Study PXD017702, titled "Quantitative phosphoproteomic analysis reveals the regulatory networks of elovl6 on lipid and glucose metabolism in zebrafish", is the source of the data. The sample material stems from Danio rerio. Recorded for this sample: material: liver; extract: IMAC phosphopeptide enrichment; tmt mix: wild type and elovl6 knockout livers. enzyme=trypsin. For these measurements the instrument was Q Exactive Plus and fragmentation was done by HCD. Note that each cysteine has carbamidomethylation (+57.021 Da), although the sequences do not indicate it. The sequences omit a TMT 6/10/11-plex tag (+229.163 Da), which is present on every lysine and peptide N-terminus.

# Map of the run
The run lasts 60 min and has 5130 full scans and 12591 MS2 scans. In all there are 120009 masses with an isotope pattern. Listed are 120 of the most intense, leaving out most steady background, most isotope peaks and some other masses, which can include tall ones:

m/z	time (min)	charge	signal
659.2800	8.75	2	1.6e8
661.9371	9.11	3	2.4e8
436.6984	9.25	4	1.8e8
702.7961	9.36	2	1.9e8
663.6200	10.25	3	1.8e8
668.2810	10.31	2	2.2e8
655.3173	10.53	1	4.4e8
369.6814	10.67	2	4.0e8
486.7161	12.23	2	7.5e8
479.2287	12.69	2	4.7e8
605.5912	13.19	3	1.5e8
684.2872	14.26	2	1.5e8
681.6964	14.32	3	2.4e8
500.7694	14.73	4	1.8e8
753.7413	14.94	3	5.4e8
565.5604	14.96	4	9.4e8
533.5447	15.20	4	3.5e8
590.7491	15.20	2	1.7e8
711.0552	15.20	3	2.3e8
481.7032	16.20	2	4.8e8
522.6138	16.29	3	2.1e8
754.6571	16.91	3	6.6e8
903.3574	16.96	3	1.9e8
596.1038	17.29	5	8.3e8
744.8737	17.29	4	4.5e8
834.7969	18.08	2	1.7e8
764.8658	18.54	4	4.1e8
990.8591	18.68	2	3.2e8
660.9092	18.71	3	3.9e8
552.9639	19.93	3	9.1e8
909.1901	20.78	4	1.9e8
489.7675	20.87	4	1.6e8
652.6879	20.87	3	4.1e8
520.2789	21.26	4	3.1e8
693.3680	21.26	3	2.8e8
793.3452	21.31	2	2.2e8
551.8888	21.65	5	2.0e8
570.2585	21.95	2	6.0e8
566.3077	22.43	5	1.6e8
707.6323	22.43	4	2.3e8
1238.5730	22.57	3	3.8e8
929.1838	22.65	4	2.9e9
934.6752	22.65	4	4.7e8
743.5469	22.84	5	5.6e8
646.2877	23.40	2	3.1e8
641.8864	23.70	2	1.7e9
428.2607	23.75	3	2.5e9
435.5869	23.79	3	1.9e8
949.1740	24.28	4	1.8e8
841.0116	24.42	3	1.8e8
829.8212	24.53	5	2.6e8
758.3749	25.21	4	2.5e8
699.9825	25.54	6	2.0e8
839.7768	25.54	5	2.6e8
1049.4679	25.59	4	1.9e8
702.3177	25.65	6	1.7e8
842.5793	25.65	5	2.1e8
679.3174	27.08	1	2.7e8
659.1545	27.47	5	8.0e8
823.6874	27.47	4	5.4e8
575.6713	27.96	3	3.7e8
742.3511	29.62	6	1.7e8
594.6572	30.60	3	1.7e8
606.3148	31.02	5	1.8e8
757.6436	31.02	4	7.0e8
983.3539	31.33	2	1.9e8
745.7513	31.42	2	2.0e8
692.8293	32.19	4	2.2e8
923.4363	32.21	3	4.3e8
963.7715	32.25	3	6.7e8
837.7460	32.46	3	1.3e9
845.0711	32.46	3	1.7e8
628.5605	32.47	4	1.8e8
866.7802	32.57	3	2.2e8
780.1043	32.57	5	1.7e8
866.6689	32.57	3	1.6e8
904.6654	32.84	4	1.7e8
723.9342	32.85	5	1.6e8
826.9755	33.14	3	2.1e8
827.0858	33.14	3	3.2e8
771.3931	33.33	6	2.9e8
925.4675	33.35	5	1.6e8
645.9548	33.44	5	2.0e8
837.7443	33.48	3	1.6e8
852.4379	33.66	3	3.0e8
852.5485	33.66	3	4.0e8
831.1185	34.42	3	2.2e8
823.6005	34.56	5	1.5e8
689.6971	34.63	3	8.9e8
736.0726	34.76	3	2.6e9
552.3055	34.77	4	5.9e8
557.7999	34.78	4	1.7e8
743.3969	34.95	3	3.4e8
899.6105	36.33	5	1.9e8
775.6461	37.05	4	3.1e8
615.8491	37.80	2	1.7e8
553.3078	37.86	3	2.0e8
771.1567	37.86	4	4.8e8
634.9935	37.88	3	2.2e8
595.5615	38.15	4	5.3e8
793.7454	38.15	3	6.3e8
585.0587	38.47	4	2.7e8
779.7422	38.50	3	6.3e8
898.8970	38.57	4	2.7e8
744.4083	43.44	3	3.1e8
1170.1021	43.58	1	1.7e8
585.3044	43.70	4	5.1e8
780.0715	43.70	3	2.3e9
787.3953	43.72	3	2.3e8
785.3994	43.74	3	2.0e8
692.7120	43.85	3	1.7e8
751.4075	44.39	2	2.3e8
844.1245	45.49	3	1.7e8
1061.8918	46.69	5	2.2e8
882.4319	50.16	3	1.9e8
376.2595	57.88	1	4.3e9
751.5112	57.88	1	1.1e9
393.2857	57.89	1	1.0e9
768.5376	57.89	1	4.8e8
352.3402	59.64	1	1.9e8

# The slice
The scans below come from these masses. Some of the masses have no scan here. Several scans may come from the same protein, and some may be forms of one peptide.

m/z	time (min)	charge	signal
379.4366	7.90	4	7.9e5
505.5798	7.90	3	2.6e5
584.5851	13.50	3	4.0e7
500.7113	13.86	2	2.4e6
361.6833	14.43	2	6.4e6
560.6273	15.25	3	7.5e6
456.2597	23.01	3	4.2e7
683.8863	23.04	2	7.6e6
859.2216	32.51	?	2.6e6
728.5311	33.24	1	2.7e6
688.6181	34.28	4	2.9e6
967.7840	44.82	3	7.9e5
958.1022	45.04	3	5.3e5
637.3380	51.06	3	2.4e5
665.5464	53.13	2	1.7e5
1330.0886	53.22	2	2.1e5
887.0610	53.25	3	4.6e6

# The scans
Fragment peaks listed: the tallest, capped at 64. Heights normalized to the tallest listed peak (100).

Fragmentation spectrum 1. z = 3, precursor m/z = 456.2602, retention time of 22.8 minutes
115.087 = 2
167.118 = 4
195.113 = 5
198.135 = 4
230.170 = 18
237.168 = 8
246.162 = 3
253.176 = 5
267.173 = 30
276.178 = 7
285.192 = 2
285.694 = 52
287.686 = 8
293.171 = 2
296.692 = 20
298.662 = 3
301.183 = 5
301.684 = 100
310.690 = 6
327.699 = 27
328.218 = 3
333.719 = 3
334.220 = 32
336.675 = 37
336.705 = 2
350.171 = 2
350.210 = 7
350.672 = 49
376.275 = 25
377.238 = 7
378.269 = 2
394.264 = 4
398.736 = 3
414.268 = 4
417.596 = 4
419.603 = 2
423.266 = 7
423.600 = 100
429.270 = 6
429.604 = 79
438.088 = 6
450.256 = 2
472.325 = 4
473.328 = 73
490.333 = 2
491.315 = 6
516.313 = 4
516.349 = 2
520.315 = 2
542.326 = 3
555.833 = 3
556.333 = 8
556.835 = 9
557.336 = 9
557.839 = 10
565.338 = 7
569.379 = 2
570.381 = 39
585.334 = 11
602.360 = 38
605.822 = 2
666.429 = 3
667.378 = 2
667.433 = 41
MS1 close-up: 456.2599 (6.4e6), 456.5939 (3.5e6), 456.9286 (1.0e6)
Interpretation: FRS[Phospho]PPPK - confident
Source protein: choline-phosphate cytidylyltransferase (pcyt1bb, A0A0R4IKK6)
Ion assignments:
- y(1), 376.275
- y(2), 473.328
- y(2)^2, 237.168
- y(3), 570.381
- y(3)^2, 285.694
- y(4), 667.433
- y(4)^2, 334.220
- b(1), 377.238
- b(2)^2, 267.173
- b(3)^2, 350.672
- b(2)-17, 516.313
- b(3)-98, 602.360
- b(3)-98^2, 301.684
- b(4)-98^2, 350.210
- b(5)-98^2, 398.736
- precursor-98^3, 423.600
- precursor-18^3, 450.256
- int(PP-28), 167.118
- int(PP), 195.113
- whole tag, 230.170

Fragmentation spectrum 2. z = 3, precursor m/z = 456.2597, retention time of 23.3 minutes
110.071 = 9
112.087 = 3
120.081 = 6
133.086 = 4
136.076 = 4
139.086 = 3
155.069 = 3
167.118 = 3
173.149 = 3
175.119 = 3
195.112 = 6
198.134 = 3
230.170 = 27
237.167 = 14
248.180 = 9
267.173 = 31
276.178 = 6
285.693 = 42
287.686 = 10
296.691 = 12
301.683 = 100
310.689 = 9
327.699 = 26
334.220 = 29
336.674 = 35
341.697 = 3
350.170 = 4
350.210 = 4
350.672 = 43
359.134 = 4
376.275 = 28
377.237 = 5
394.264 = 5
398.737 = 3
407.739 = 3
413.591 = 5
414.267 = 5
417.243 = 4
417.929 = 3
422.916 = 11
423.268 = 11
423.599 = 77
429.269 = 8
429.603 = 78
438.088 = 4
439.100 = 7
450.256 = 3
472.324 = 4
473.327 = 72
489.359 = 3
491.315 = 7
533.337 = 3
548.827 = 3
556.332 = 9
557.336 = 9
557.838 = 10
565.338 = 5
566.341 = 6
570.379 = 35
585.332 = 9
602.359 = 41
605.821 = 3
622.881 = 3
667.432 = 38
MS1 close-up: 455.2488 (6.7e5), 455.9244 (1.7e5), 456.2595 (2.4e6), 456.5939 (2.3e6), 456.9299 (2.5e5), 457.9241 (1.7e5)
The same precursor as scan 1. Recurring here: that scan's b(3)^2, y(1), y(2), y(2)^2, y(3), y(3)^2, y(4) and y(4)^2.
Interpretation: FRS[Phospho]PPPK - confident
Source protein: choline-phosphate cytidylyltransferase (pcyt1bb, A0A0R4IKK6)
Ion assignments:
- y(1), 376.275
- y(2), 473.327
- y(2)^2, 237.167
- y(3), 570.379
- y(3)^2, 285.693
- y(4), 667.432
- y(4)^2, 334.220
- b(1), 377.237
- b(2), 533.337
- b(2)^2, 267.173
- b(3)^2, 350.672
- b(3)-98, 602.359
- b(3)-98^2, 301.683
- b(4)-98^2, 350.210
- b(5)-98^2, 398.737
- precursor-98^3, 423.599
- precursor-18^3, 450.256
- int(PP-28), 167.118
- int(PP), 195.112
- immonium R-17, 112.087
- immonium F, 120.081
- whole tag, 230.170

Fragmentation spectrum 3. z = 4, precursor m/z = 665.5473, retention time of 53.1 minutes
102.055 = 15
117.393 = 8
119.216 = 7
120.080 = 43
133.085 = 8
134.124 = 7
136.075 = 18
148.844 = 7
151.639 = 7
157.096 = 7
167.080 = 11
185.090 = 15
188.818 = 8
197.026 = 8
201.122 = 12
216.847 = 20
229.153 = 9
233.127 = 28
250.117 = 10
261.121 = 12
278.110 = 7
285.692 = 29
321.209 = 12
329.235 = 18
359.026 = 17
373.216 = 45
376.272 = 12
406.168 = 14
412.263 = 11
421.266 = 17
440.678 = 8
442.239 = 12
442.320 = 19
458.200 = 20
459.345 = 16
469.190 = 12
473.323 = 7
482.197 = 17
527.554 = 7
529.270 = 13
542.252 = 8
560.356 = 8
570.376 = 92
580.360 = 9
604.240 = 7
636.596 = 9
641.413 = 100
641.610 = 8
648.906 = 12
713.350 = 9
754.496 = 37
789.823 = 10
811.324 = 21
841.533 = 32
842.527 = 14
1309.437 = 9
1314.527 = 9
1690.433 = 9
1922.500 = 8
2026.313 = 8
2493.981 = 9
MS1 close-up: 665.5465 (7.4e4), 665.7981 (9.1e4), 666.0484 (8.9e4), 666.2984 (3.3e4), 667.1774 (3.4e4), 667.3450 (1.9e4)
Interpretation: VLQALSPYQS[Phospho]PSTS[Phospho]PSSS[Phospho]PTR - tentative; alternatively VLQALSPYQSPS[Phospho]TS[Phospho]PSSS[Phospho]PTR - doubtful; alternatively VLQALSPYQSPST[Phospho]S[Phospho]PSSS[Phospho]PTR - doubtful
Source protein: choline-phosphate cytidylyltransferase (pcyt1bb, A0A0R4IKK6)
Ion assignments, assuming the first:
- y(3), 373.216
- y(7), 811.324
- y(7)^2, 406.168
- b(1), 329.235
- b(2), 442.320
- b(3), 570.376
- b(4), 641.413
- b(5), 754.496
- b(6), 841.533
- y(4)-98, 442.239
- y(5)-98, 529.270
- y(7)-98, 713.350
- y(8)-98^2, 440.678
- int(SP-28), 157.096
- int(SP-18), 167.080
- int(SP), 185.090
- int(LS), 201.122
- int(PY-28), 233.127
- int(PY), 261.121
- immonium Y, 136.075

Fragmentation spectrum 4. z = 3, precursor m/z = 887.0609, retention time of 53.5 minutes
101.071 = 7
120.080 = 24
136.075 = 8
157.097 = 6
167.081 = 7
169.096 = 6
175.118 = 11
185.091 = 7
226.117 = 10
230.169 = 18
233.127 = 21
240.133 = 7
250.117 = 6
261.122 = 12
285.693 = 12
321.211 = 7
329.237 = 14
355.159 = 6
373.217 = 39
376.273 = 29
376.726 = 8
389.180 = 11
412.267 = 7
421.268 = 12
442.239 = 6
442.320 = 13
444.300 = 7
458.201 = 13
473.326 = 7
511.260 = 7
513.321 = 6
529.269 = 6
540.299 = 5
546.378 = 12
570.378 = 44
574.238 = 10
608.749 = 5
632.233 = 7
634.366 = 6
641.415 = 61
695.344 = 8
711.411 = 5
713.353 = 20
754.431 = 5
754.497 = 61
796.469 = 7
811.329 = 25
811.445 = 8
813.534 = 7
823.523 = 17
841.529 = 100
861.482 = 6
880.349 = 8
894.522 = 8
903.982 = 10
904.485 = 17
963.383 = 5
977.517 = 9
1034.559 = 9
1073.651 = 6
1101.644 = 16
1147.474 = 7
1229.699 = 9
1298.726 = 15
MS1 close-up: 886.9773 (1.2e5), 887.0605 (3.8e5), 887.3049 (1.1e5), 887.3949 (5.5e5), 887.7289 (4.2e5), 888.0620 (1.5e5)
Interpretation: VLQALSPYQS[Phospho]PSTS[Phospho]PSSS[Phospho]PTR - fairly confident; alternatively VLQALSPYQSPS[Phospho]TS[Phospho]PSSS[Phospho]PTR - doubtful
Source protein: choline-phosphate cytidylyltransferase (pcyt1bb, A0A0R4IKK6)
Ion assignments, assuming the first:
- y(1), 175.118
- y(3), 373.217
- y(7), 811.329
- y(11)^2, 632.233
- b(1), 329.237
- b(2), 442.320
- b(3), 570.378
- b(4), 641.415
- b(5), 754.497
- b(6), 841.529
- b(8), 1101.644
- b(9), 1229.699
- y(4)-98, 442.239
- y(5)-98, 529.269
- y(7)-98, 713.353
- y(8)-98, 880.349
- b(6)-18, 823.523
- b(10)-98, 1298.726
- a(6), 813.534
- a(8), 1073.651
- int(SP-28), 157.097
- int(SP-18), 167.081
- int(SP), 185.091
- int(PY-28), 233.127
- int(PY), 261.122
- int(PYQ), 389.180
- immonium Q, 101.071
- immonium Y, 136.075
- whole tag, 230.169

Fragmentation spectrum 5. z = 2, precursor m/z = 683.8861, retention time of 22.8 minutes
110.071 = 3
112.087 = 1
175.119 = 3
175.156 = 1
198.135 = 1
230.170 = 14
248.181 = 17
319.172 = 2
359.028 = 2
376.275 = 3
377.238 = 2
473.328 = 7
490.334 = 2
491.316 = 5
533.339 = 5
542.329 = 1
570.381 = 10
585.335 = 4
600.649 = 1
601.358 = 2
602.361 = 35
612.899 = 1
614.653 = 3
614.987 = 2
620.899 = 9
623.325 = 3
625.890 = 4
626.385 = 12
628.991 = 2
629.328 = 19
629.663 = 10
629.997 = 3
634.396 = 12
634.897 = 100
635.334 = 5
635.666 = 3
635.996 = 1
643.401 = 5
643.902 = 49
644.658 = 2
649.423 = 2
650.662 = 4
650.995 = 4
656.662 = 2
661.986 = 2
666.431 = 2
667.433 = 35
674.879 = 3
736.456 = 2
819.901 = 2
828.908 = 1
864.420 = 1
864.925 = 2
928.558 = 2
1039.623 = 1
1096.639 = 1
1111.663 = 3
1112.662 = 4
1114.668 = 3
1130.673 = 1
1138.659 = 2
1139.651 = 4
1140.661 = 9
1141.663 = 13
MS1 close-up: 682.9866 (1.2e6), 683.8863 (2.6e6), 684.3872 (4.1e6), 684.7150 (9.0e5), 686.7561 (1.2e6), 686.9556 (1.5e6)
The same neutral mass as scan 2, in a different charge state and at about the same time. Shared peaks include scan 2's b(1), b(2), y(1), y(2), y(3) and y(4).
Interpretation: FRS[Phospho]PPPK - confident
Source protein: choline-phosphate cytidylyltransferase (pcyt1bb, A0A0R4IKK6)
Ion assignments:
- y(1), 376.275
- y(2), 473.328
- y(3), 570.381
- y(4), 667.433
- b(1), 377.238
- b(2), 533.339
- y(4)-18, 649.423
- y(5)-98, 736.456
- b(3)-98, 602.361
- precursor-98^2, 634.897
- precursor-18^2, 674.879
- immonium R-17, 112.087
- whole tag, 230.170

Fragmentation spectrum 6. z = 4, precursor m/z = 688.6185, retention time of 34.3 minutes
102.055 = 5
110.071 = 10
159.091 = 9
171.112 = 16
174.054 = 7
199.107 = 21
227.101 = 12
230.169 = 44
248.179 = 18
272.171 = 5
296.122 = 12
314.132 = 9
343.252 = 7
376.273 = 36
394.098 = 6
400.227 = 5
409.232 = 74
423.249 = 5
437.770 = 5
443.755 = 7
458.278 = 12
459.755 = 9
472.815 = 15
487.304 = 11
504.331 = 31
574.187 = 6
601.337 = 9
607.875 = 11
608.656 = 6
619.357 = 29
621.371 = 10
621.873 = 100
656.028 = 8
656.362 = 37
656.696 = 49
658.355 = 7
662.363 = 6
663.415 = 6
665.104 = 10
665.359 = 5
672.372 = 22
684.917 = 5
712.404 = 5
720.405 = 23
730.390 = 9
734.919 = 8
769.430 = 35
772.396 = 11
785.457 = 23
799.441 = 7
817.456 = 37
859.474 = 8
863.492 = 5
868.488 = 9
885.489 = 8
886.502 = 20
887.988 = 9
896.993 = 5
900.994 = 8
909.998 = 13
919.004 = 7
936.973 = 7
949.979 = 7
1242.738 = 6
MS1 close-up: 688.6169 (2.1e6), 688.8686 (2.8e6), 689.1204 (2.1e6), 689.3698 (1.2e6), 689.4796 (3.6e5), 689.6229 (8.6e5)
Interpretation: LDAENIKPES[Phospho]PTTPTDQK - confident
Source protein: Eukaryotic translation initiation factor 4 gamma 1-like isoform X1 (eif4g1b, A0AC58HE06)
Ion assignments:
- y(1), 376.273
- y(2), 504.331
- y(3), 619.357
- y(4), 720.405
- y(5), 817.456
- y(5)^2, 409.232
- y(6)^2, 459.755
- b(1), 343.252
- b(2), 458.278
- b(4), 658.355
- b(5), 772.396
- b(6), 885.489
- b(7), 1242.738
- b(7)^2, 621.873
- b(9)^2, 734.919
- y(2)-17, 487.304
- y(5)-18, 799.441
- y(5)-18^2, 400.227
- b(10)-98^2, 769.430
- b(12)-98^2, 868.488
- b(13)-98^2, 919.004
- int(PT-28), 171.112
- int(PT), 199.107
- int(PE), 227.101
- int(PTD-18), 296.122
- int(PTD), 314.132
- int(PES[Phospho]), 394.098
- immonium E, 102.055
- whole tag, 230.169

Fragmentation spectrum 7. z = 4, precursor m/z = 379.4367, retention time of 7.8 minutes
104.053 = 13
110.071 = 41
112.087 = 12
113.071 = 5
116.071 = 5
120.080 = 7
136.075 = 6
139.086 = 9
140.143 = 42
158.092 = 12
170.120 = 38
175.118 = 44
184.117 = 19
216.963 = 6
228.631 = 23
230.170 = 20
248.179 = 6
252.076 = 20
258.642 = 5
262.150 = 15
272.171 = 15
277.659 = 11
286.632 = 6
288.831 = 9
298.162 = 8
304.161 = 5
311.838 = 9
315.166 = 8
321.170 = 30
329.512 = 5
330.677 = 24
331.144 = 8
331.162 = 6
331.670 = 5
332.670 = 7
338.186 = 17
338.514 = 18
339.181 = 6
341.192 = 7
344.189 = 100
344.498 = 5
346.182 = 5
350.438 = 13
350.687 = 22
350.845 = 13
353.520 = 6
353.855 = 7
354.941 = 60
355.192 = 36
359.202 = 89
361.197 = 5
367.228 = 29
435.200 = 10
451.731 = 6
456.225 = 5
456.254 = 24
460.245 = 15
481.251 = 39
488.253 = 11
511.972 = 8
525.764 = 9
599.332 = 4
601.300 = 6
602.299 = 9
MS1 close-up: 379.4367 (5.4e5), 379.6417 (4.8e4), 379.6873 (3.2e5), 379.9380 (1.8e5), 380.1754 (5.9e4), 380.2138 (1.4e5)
Interpretation: HMTRHS[Phospho]PPSR - confident
Source protein: Serine/arginine-rich splicing factor 9 (srsf9, F1QVC6)
Ion assignments:
- y(1), 175.118
- y(2), 262.150
- y(3), 359.202
- y(4), 456.254
- y(4)^2, 228.631
- b(1), 367.228
- b(1)^2, 184.117
- b(5)^3, 298.162
- y(1)-17, 158.092
- y(3)-18, 341.192
- y(6)-98^2, 331.670
- y(8)-98^2, 460.245
- y(9)-98^2, 525.764
- b(6)-98^2, 481.251
- precursor-98^4, 354.941
- immonium M, 104.053
- immonium H, 110.071
- immonium R-17, 112.087
- whole tag, 230.170
- precursor-98^4 iso1, 355.192

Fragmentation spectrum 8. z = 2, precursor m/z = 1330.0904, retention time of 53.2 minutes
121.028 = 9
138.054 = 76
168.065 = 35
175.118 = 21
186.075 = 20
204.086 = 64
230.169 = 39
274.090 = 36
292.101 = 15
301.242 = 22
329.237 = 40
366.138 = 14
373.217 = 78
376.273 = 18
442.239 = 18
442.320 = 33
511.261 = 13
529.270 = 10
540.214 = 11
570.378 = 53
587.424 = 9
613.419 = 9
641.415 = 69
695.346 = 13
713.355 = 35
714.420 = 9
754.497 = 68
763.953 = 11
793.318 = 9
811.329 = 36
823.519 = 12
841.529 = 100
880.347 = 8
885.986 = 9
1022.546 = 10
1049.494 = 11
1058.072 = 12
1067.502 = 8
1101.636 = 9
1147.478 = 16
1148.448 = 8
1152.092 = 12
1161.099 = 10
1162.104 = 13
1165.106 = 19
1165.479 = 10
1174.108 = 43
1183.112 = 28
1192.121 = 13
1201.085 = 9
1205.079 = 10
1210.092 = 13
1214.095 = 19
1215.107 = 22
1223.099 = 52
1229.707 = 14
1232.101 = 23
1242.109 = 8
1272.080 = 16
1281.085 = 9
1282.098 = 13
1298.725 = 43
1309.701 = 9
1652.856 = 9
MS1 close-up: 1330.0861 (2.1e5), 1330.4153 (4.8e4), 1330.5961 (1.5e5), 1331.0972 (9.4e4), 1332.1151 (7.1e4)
The same neutral mass as scan 4, at another charge and at about the same time. The peaks in common include scan 4's b(4), b(5), b(6), b(8), b(9), y(1), y(3) and y(7).
Interpretation: VLQALSPYQS[Phospho]PSTS[Phospho]PSSS[Phospho]PTR - fairly confident
Source protein: choline-phosphate cytidylyltransferase (pcyt1bb, A0A0R4IKK6)
Ion assignments:
- y(1), 175.118
- y(3), 373.217
- y(4), 540.214
- y(7), 811.329
- b(1), 329.237
- b(2), 442.320
- b(3), 570.378
- b(4), 641.415
- b(5), 754.497
- b(6), 841.529
- b(8), 1101.636
- b(9), 1229.707
- y(4)-98, 442.239
- y(5)-98, 529.270
- y(7)-98, 713.355
- y(7)-18, 793.318
- y(8)-98, 880.347
- y(11)-98, 1165.479
- b(6)-18, 823.519
- b(10)-98, 1298.725
- a(1), 301.242
- a(4), 613.419
- precursor-98^2, 1281.085
- whole tag, 230.169

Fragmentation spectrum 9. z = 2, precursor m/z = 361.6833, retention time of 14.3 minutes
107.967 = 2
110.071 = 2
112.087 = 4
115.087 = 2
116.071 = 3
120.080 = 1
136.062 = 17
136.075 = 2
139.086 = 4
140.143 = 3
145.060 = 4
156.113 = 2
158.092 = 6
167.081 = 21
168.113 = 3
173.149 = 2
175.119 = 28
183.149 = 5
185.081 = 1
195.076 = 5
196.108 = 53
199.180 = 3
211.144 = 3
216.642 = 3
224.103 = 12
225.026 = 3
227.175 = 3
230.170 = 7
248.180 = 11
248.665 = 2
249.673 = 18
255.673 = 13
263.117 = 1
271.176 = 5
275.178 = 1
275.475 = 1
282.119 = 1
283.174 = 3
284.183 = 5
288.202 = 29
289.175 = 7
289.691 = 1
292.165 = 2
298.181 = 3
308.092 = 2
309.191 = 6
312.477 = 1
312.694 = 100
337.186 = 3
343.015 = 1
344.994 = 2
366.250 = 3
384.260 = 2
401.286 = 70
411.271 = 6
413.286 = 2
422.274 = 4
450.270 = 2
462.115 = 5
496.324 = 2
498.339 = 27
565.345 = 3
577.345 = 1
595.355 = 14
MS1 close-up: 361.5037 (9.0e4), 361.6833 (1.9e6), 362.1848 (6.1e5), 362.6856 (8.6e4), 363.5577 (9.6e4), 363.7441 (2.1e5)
Interpretation: none found

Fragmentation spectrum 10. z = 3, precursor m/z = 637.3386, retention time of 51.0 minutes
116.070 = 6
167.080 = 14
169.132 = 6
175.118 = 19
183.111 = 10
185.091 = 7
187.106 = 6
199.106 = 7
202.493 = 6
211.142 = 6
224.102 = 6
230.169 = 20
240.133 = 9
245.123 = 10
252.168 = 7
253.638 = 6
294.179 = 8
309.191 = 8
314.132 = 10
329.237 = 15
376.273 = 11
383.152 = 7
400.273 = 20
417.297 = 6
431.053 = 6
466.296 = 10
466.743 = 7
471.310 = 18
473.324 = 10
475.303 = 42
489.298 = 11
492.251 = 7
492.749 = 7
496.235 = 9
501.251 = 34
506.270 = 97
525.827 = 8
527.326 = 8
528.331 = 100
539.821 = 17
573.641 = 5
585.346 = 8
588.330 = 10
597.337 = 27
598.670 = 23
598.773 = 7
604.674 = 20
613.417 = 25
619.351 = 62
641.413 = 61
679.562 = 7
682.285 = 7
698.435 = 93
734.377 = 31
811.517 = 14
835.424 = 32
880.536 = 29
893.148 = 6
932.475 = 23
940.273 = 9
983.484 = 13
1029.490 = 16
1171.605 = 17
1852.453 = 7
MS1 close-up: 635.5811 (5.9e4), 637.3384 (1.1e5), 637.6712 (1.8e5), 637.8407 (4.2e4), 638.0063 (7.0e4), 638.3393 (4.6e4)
Interpretation: VAAGLGLS[Phospho]PTDLPFSR - confident
Source protein: Zinc finger CCCH domain-containing protein 10 isoform X1 (zc3h10, A0AC58JQY5)
Ion assignments:
- y(1), 175.118
- y(4), 506.270
- y(4)^2, 253.638
- y(5), 619.351
- y(6), 734.377
- y(7), 835.424
- y(8), 932.475
- y(8)^2, 466.743
- b(1), 329.237
- b(2), 400.273
- b(3), 471.310
- b(4), 528.331
- b(5), 641.413
- b(6), 698.435
- b(7), 811.517
- y(2)-17, 245.123
- y(9)-98^2, 501.251
- y(11)-98, 1171.605
- b(8)-98, 880.536
- a(5), 613.417
- precursor-98^3, 604.674
- int(PT), 199.106
- int(LP), 211.142
- int(PTD), 314.132
- whole tag, 230.169

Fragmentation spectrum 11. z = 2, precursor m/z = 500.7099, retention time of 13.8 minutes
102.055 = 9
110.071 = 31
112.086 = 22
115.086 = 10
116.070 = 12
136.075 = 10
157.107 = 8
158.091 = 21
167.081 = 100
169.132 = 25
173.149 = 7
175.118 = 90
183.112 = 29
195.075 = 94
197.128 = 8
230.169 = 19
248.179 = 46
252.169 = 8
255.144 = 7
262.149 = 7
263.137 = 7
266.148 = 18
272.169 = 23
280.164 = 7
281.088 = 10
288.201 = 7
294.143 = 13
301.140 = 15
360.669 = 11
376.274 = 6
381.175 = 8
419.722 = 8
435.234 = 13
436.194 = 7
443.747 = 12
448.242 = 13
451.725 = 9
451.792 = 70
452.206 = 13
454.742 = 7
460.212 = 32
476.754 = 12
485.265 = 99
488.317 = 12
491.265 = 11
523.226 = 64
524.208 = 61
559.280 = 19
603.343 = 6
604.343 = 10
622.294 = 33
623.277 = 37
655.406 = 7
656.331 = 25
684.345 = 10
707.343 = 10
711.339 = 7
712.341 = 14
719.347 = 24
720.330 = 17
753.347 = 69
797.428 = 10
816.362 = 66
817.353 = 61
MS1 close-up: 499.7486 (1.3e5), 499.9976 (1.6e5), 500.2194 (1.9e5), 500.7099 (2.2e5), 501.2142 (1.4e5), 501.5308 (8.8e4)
Interpretation: not identified

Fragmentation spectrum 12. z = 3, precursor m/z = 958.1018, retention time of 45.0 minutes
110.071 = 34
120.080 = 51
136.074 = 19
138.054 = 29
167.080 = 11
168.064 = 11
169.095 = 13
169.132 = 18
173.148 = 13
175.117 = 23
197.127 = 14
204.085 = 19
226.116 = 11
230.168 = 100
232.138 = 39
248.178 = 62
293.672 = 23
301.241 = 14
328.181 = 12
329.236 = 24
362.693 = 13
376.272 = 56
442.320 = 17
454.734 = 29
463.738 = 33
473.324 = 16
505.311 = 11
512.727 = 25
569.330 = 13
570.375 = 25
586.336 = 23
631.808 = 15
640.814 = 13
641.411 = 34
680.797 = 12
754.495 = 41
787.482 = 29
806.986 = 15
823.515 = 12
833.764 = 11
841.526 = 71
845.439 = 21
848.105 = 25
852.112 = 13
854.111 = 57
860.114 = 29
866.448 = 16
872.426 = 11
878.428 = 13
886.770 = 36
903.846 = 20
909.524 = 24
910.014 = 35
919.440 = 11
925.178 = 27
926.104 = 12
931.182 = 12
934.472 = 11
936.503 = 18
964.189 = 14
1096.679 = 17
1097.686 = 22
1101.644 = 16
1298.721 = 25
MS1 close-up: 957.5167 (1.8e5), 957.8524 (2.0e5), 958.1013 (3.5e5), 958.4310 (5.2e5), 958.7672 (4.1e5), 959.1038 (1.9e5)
Relative to scan 8, the neutral mass is about 213.12 Da heavier. Recurring here: scan 8's b(1), b(2), b(3), b(4), b(5), b(6), b(8) and y(1). Shifted by that mass: that scan's y(3) to 586.336 (y(5) here).
Interpretation: VLQALSPYQS[Phospho]PSTS[Phospho]PSSS[Phospho]PTRGR - tentative; alternatively VLQALSPYQSPS[Phospho]TS[Phospho]PSSS[Phospho]PTRGR - doubtful; alternatively VLQALSPYQS[Phospho]PS[Phospho]TSPSSS[Phospho]PTRGR - doubtful; alternatively VLQALSPYQSPST[Phospho]S[Phospho]PSSS[Phospho]PTRGR - doubtful
Source protein: choline-phosphate cytidylyltransferase (pcyt1bb, A0A0R4IKK6), if the peptide is right
Ion assignments, assuming the first:
- y(1), 175.117
- y(2), 232.138
- y(5), 586.336
- y(5)^2, 293.672
- y(9)^2, 512.727
- b(1), 329.236
- b(2), 442.320
- b(3), 570.375
- b(4), 641.411
- b(5), 754.495
- b(6), 841.526
- b(8), 1101.644
- y(6)-98^2, 328.181
- y(9)-98^2, 463.738
- b(6)-18, 823.515
- b(10)-98, 1298.721
- a(1), 301.241
- immonium Y, 136.074
- whole tag, 230.168

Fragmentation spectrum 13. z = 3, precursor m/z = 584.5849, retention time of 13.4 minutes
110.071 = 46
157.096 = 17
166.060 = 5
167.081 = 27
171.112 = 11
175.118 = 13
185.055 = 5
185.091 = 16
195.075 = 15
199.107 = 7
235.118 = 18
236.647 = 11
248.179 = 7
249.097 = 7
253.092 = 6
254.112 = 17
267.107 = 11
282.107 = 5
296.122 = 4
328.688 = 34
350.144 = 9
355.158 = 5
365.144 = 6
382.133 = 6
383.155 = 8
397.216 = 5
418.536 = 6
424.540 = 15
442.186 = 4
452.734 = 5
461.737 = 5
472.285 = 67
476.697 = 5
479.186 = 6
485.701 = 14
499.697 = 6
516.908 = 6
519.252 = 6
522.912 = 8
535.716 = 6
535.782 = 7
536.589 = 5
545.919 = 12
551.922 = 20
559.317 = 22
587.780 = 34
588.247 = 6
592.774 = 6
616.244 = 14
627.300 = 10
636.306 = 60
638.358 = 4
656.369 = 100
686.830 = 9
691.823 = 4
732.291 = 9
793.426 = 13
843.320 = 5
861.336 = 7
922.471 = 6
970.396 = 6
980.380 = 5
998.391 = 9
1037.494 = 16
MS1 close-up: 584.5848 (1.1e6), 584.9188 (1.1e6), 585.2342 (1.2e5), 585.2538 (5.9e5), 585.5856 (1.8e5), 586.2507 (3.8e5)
Interpretation: unassigned

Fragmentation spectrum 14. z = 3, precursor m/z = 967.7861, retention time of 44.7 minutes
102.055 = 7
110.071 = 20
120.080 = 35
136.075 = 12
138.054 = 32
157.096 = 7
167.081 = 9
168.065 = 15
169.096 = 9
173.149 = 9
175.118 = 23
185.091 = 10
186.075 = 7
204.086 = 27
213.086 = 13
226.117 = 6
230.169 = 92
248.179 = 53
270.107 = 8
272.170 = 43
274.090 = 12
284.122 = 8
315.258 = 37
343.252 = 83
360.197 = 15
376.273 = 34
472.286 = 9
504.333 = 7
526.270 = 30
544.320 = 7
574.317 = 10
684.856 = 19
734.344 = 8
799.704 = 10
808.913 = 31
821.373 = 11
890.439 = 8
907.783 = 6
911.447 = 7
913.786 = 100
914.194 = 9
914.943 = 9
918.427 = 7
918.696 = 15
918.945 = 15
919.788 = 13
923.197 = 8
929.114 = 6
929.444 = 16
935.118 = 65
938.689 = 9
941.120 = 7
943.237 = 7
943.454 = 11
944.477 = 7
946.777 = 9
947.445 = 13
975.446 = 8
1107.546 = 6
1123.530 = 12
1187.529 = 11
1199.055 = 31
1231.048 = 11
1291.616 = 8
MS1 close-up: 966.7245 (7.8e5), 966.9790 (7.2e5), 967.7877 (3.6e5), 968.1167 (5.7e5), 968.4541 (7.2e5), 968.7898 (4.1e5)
Interpretation: LPGM[Oxidation]NCGPDFTPSFANLGRPS[Phospho]AGGR - fairly confident
Source protein: Eukaryotic translation initiation factor 4 gamma 1-like isoform X1 (eif4g1b, A0AC58HE06)
Ion assignments:
- y(1), 175.118
- y(4), 360.197
- b(1), 343.252
- b(6), 918.427
- b(7), 975.446
- b(9), 1187.529
- y(6)-98, 526.270
- y(14)-98^2, 684.856
- y(16)-98^2, 808.913
- y(18)-98^2, 914.943
- y(19)-98^2, 943.454
- y(24)-98^2, 1231.048
- b(9)-64, 1123.530
- a(1), 315.258
- a(6), 890.439
- precursor-98^3, 935.118
- int(GPD), 270.107
- immonium F, 120.080
- whole tag, 230.169

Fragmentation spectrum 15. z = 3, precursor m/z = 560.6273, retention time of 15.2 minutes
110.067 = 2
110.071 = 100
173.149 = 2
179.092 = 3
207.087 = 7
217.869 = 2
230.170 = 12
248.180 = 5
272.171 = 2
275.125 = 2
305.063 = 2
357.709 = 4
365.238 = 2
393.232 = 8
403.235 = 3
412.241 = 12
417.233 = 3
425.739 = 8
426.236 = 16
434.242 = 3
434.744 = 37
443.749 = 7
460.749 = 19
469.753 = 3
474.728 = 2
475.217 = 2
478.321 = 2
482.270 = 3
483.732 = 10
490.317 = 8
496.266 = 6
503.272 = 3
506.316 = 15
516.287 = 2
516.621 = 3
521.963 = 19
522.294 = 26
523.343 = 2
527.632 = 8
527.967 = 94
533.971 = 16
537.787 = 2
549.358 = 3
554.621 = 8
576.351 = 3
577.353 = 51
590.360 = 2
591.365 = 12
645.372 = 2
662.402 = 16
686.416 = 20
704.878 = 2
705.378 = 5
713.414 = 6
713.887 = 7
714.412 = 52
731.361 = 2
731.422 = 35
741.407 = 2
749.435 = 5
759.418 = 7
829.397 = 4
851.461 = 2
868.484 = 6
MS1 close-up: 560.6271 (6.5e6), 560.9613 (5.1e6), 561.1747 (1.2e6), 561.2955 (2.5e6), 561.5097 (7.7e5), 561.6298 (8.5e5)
Interpretation: NALWHT[Phospho]GNTK - fairly confident
Source protein: Thrombospondin-2 (thbs2b, A0AC58GY57)
Ion assignments:
- y(3), 591.365
- y(5), 829.397
- y(6)^2, 483.732
- b(4), 714.412
- b(5), 851.461
- b(5)^2, 426.236
- y(5)-98, 731.422
- y(6)-98, 868.484
- y(6)-98^2, 434.744
- y(6)-18^2, 474.728
- y(6)-17^2, 475.217
- b(5)-18^2, 417.233
- b(7)-98^2, 496.266
- a(4), 686.416
- precursor-98^3, 527.967
- precursor-18^3, 554.621
- immonium H, 110.071
- whole tag, 230.170

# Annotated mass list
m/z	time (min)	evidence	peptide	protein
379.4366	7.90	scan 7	HMTRHS[Phospho]PPSR	srsf9
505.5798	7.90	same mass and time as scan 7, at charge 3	HMTRHS[Phospho]PPSR	srsf9
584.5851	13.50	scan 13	not assigned	-
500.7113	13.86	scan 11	not assigned	-
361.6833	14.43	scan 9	not assigned	-
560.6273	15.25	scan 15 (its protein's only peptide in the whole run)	NALWHT[Phospho]GNTK	thbs2b (rests on one peptide)
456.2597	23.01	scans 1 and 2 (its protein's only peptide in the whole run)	FRS[Phospho]PPPK	pcyt1bb (rests on one peptide)
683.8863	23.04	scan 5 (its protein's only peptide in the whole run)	FRS[Phospho]PPPK	pcyt1bb (rests on one peptide)
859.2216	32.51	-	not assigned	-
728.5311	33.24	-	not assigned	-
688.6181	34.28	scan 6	LDAENIKPES[Phospho]PTTPTDQK	eif4g1b
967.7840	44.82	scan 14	LPGM[Oxidation]NCGPDFTPSFANLGRPS[Phospho]AGGR	eif4g1b
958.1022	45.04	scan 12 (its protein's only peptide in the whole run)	VLQALSPYQS[Phospho]PSTS[Phospho]PSSS[Phospho]PTRGR (uncertain)	pcyt1bb, if the peptide is right (rests on one peptide)
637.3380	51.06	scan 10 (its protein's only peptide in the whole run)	VAAGLGLS[Phospho]PTDLPFSR	zc3h10 (rests on one peptide)
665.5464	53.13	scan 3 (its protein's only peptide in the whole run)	VLQALSPYQS[Phospho]PSTS[Phospho]PSSS[Phospho]PTR (site uncertain)	pcyt1bb (rests on one peptide)
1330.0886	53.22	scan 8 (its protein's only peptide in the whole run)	VLQALSPYQS[Phospho]PSTS[Phospho]PSSS[Phospho]PTR	pcyt1bb (rests on one peptide)
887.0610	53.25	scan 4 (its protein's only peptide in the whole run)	VLQALSPYQS[Phospho]PSTS[Phospho]PSSS[Phospho]PTR (site uncertain)	pcyt1bb (rests on one peptide)

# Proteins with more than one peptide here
- Scans 1, 2, 3, 4, 5 and 8: 2 peptides of choline-phosphate cytidylyltransferase (pcyt1bb, A0A0R4IKK6). These scans cover residues 304-324 and 339-345 of its 359 residues. Scan 12 may belong here too.
- Scans 6 and 14: 2 peptides of Eukaryotic translation initiation factor 4 gamma 1-like isoform X1 (eif4g1b, A0AC58HE06). These scans cover residues 643-660 and 724-748 of its 1693 residues.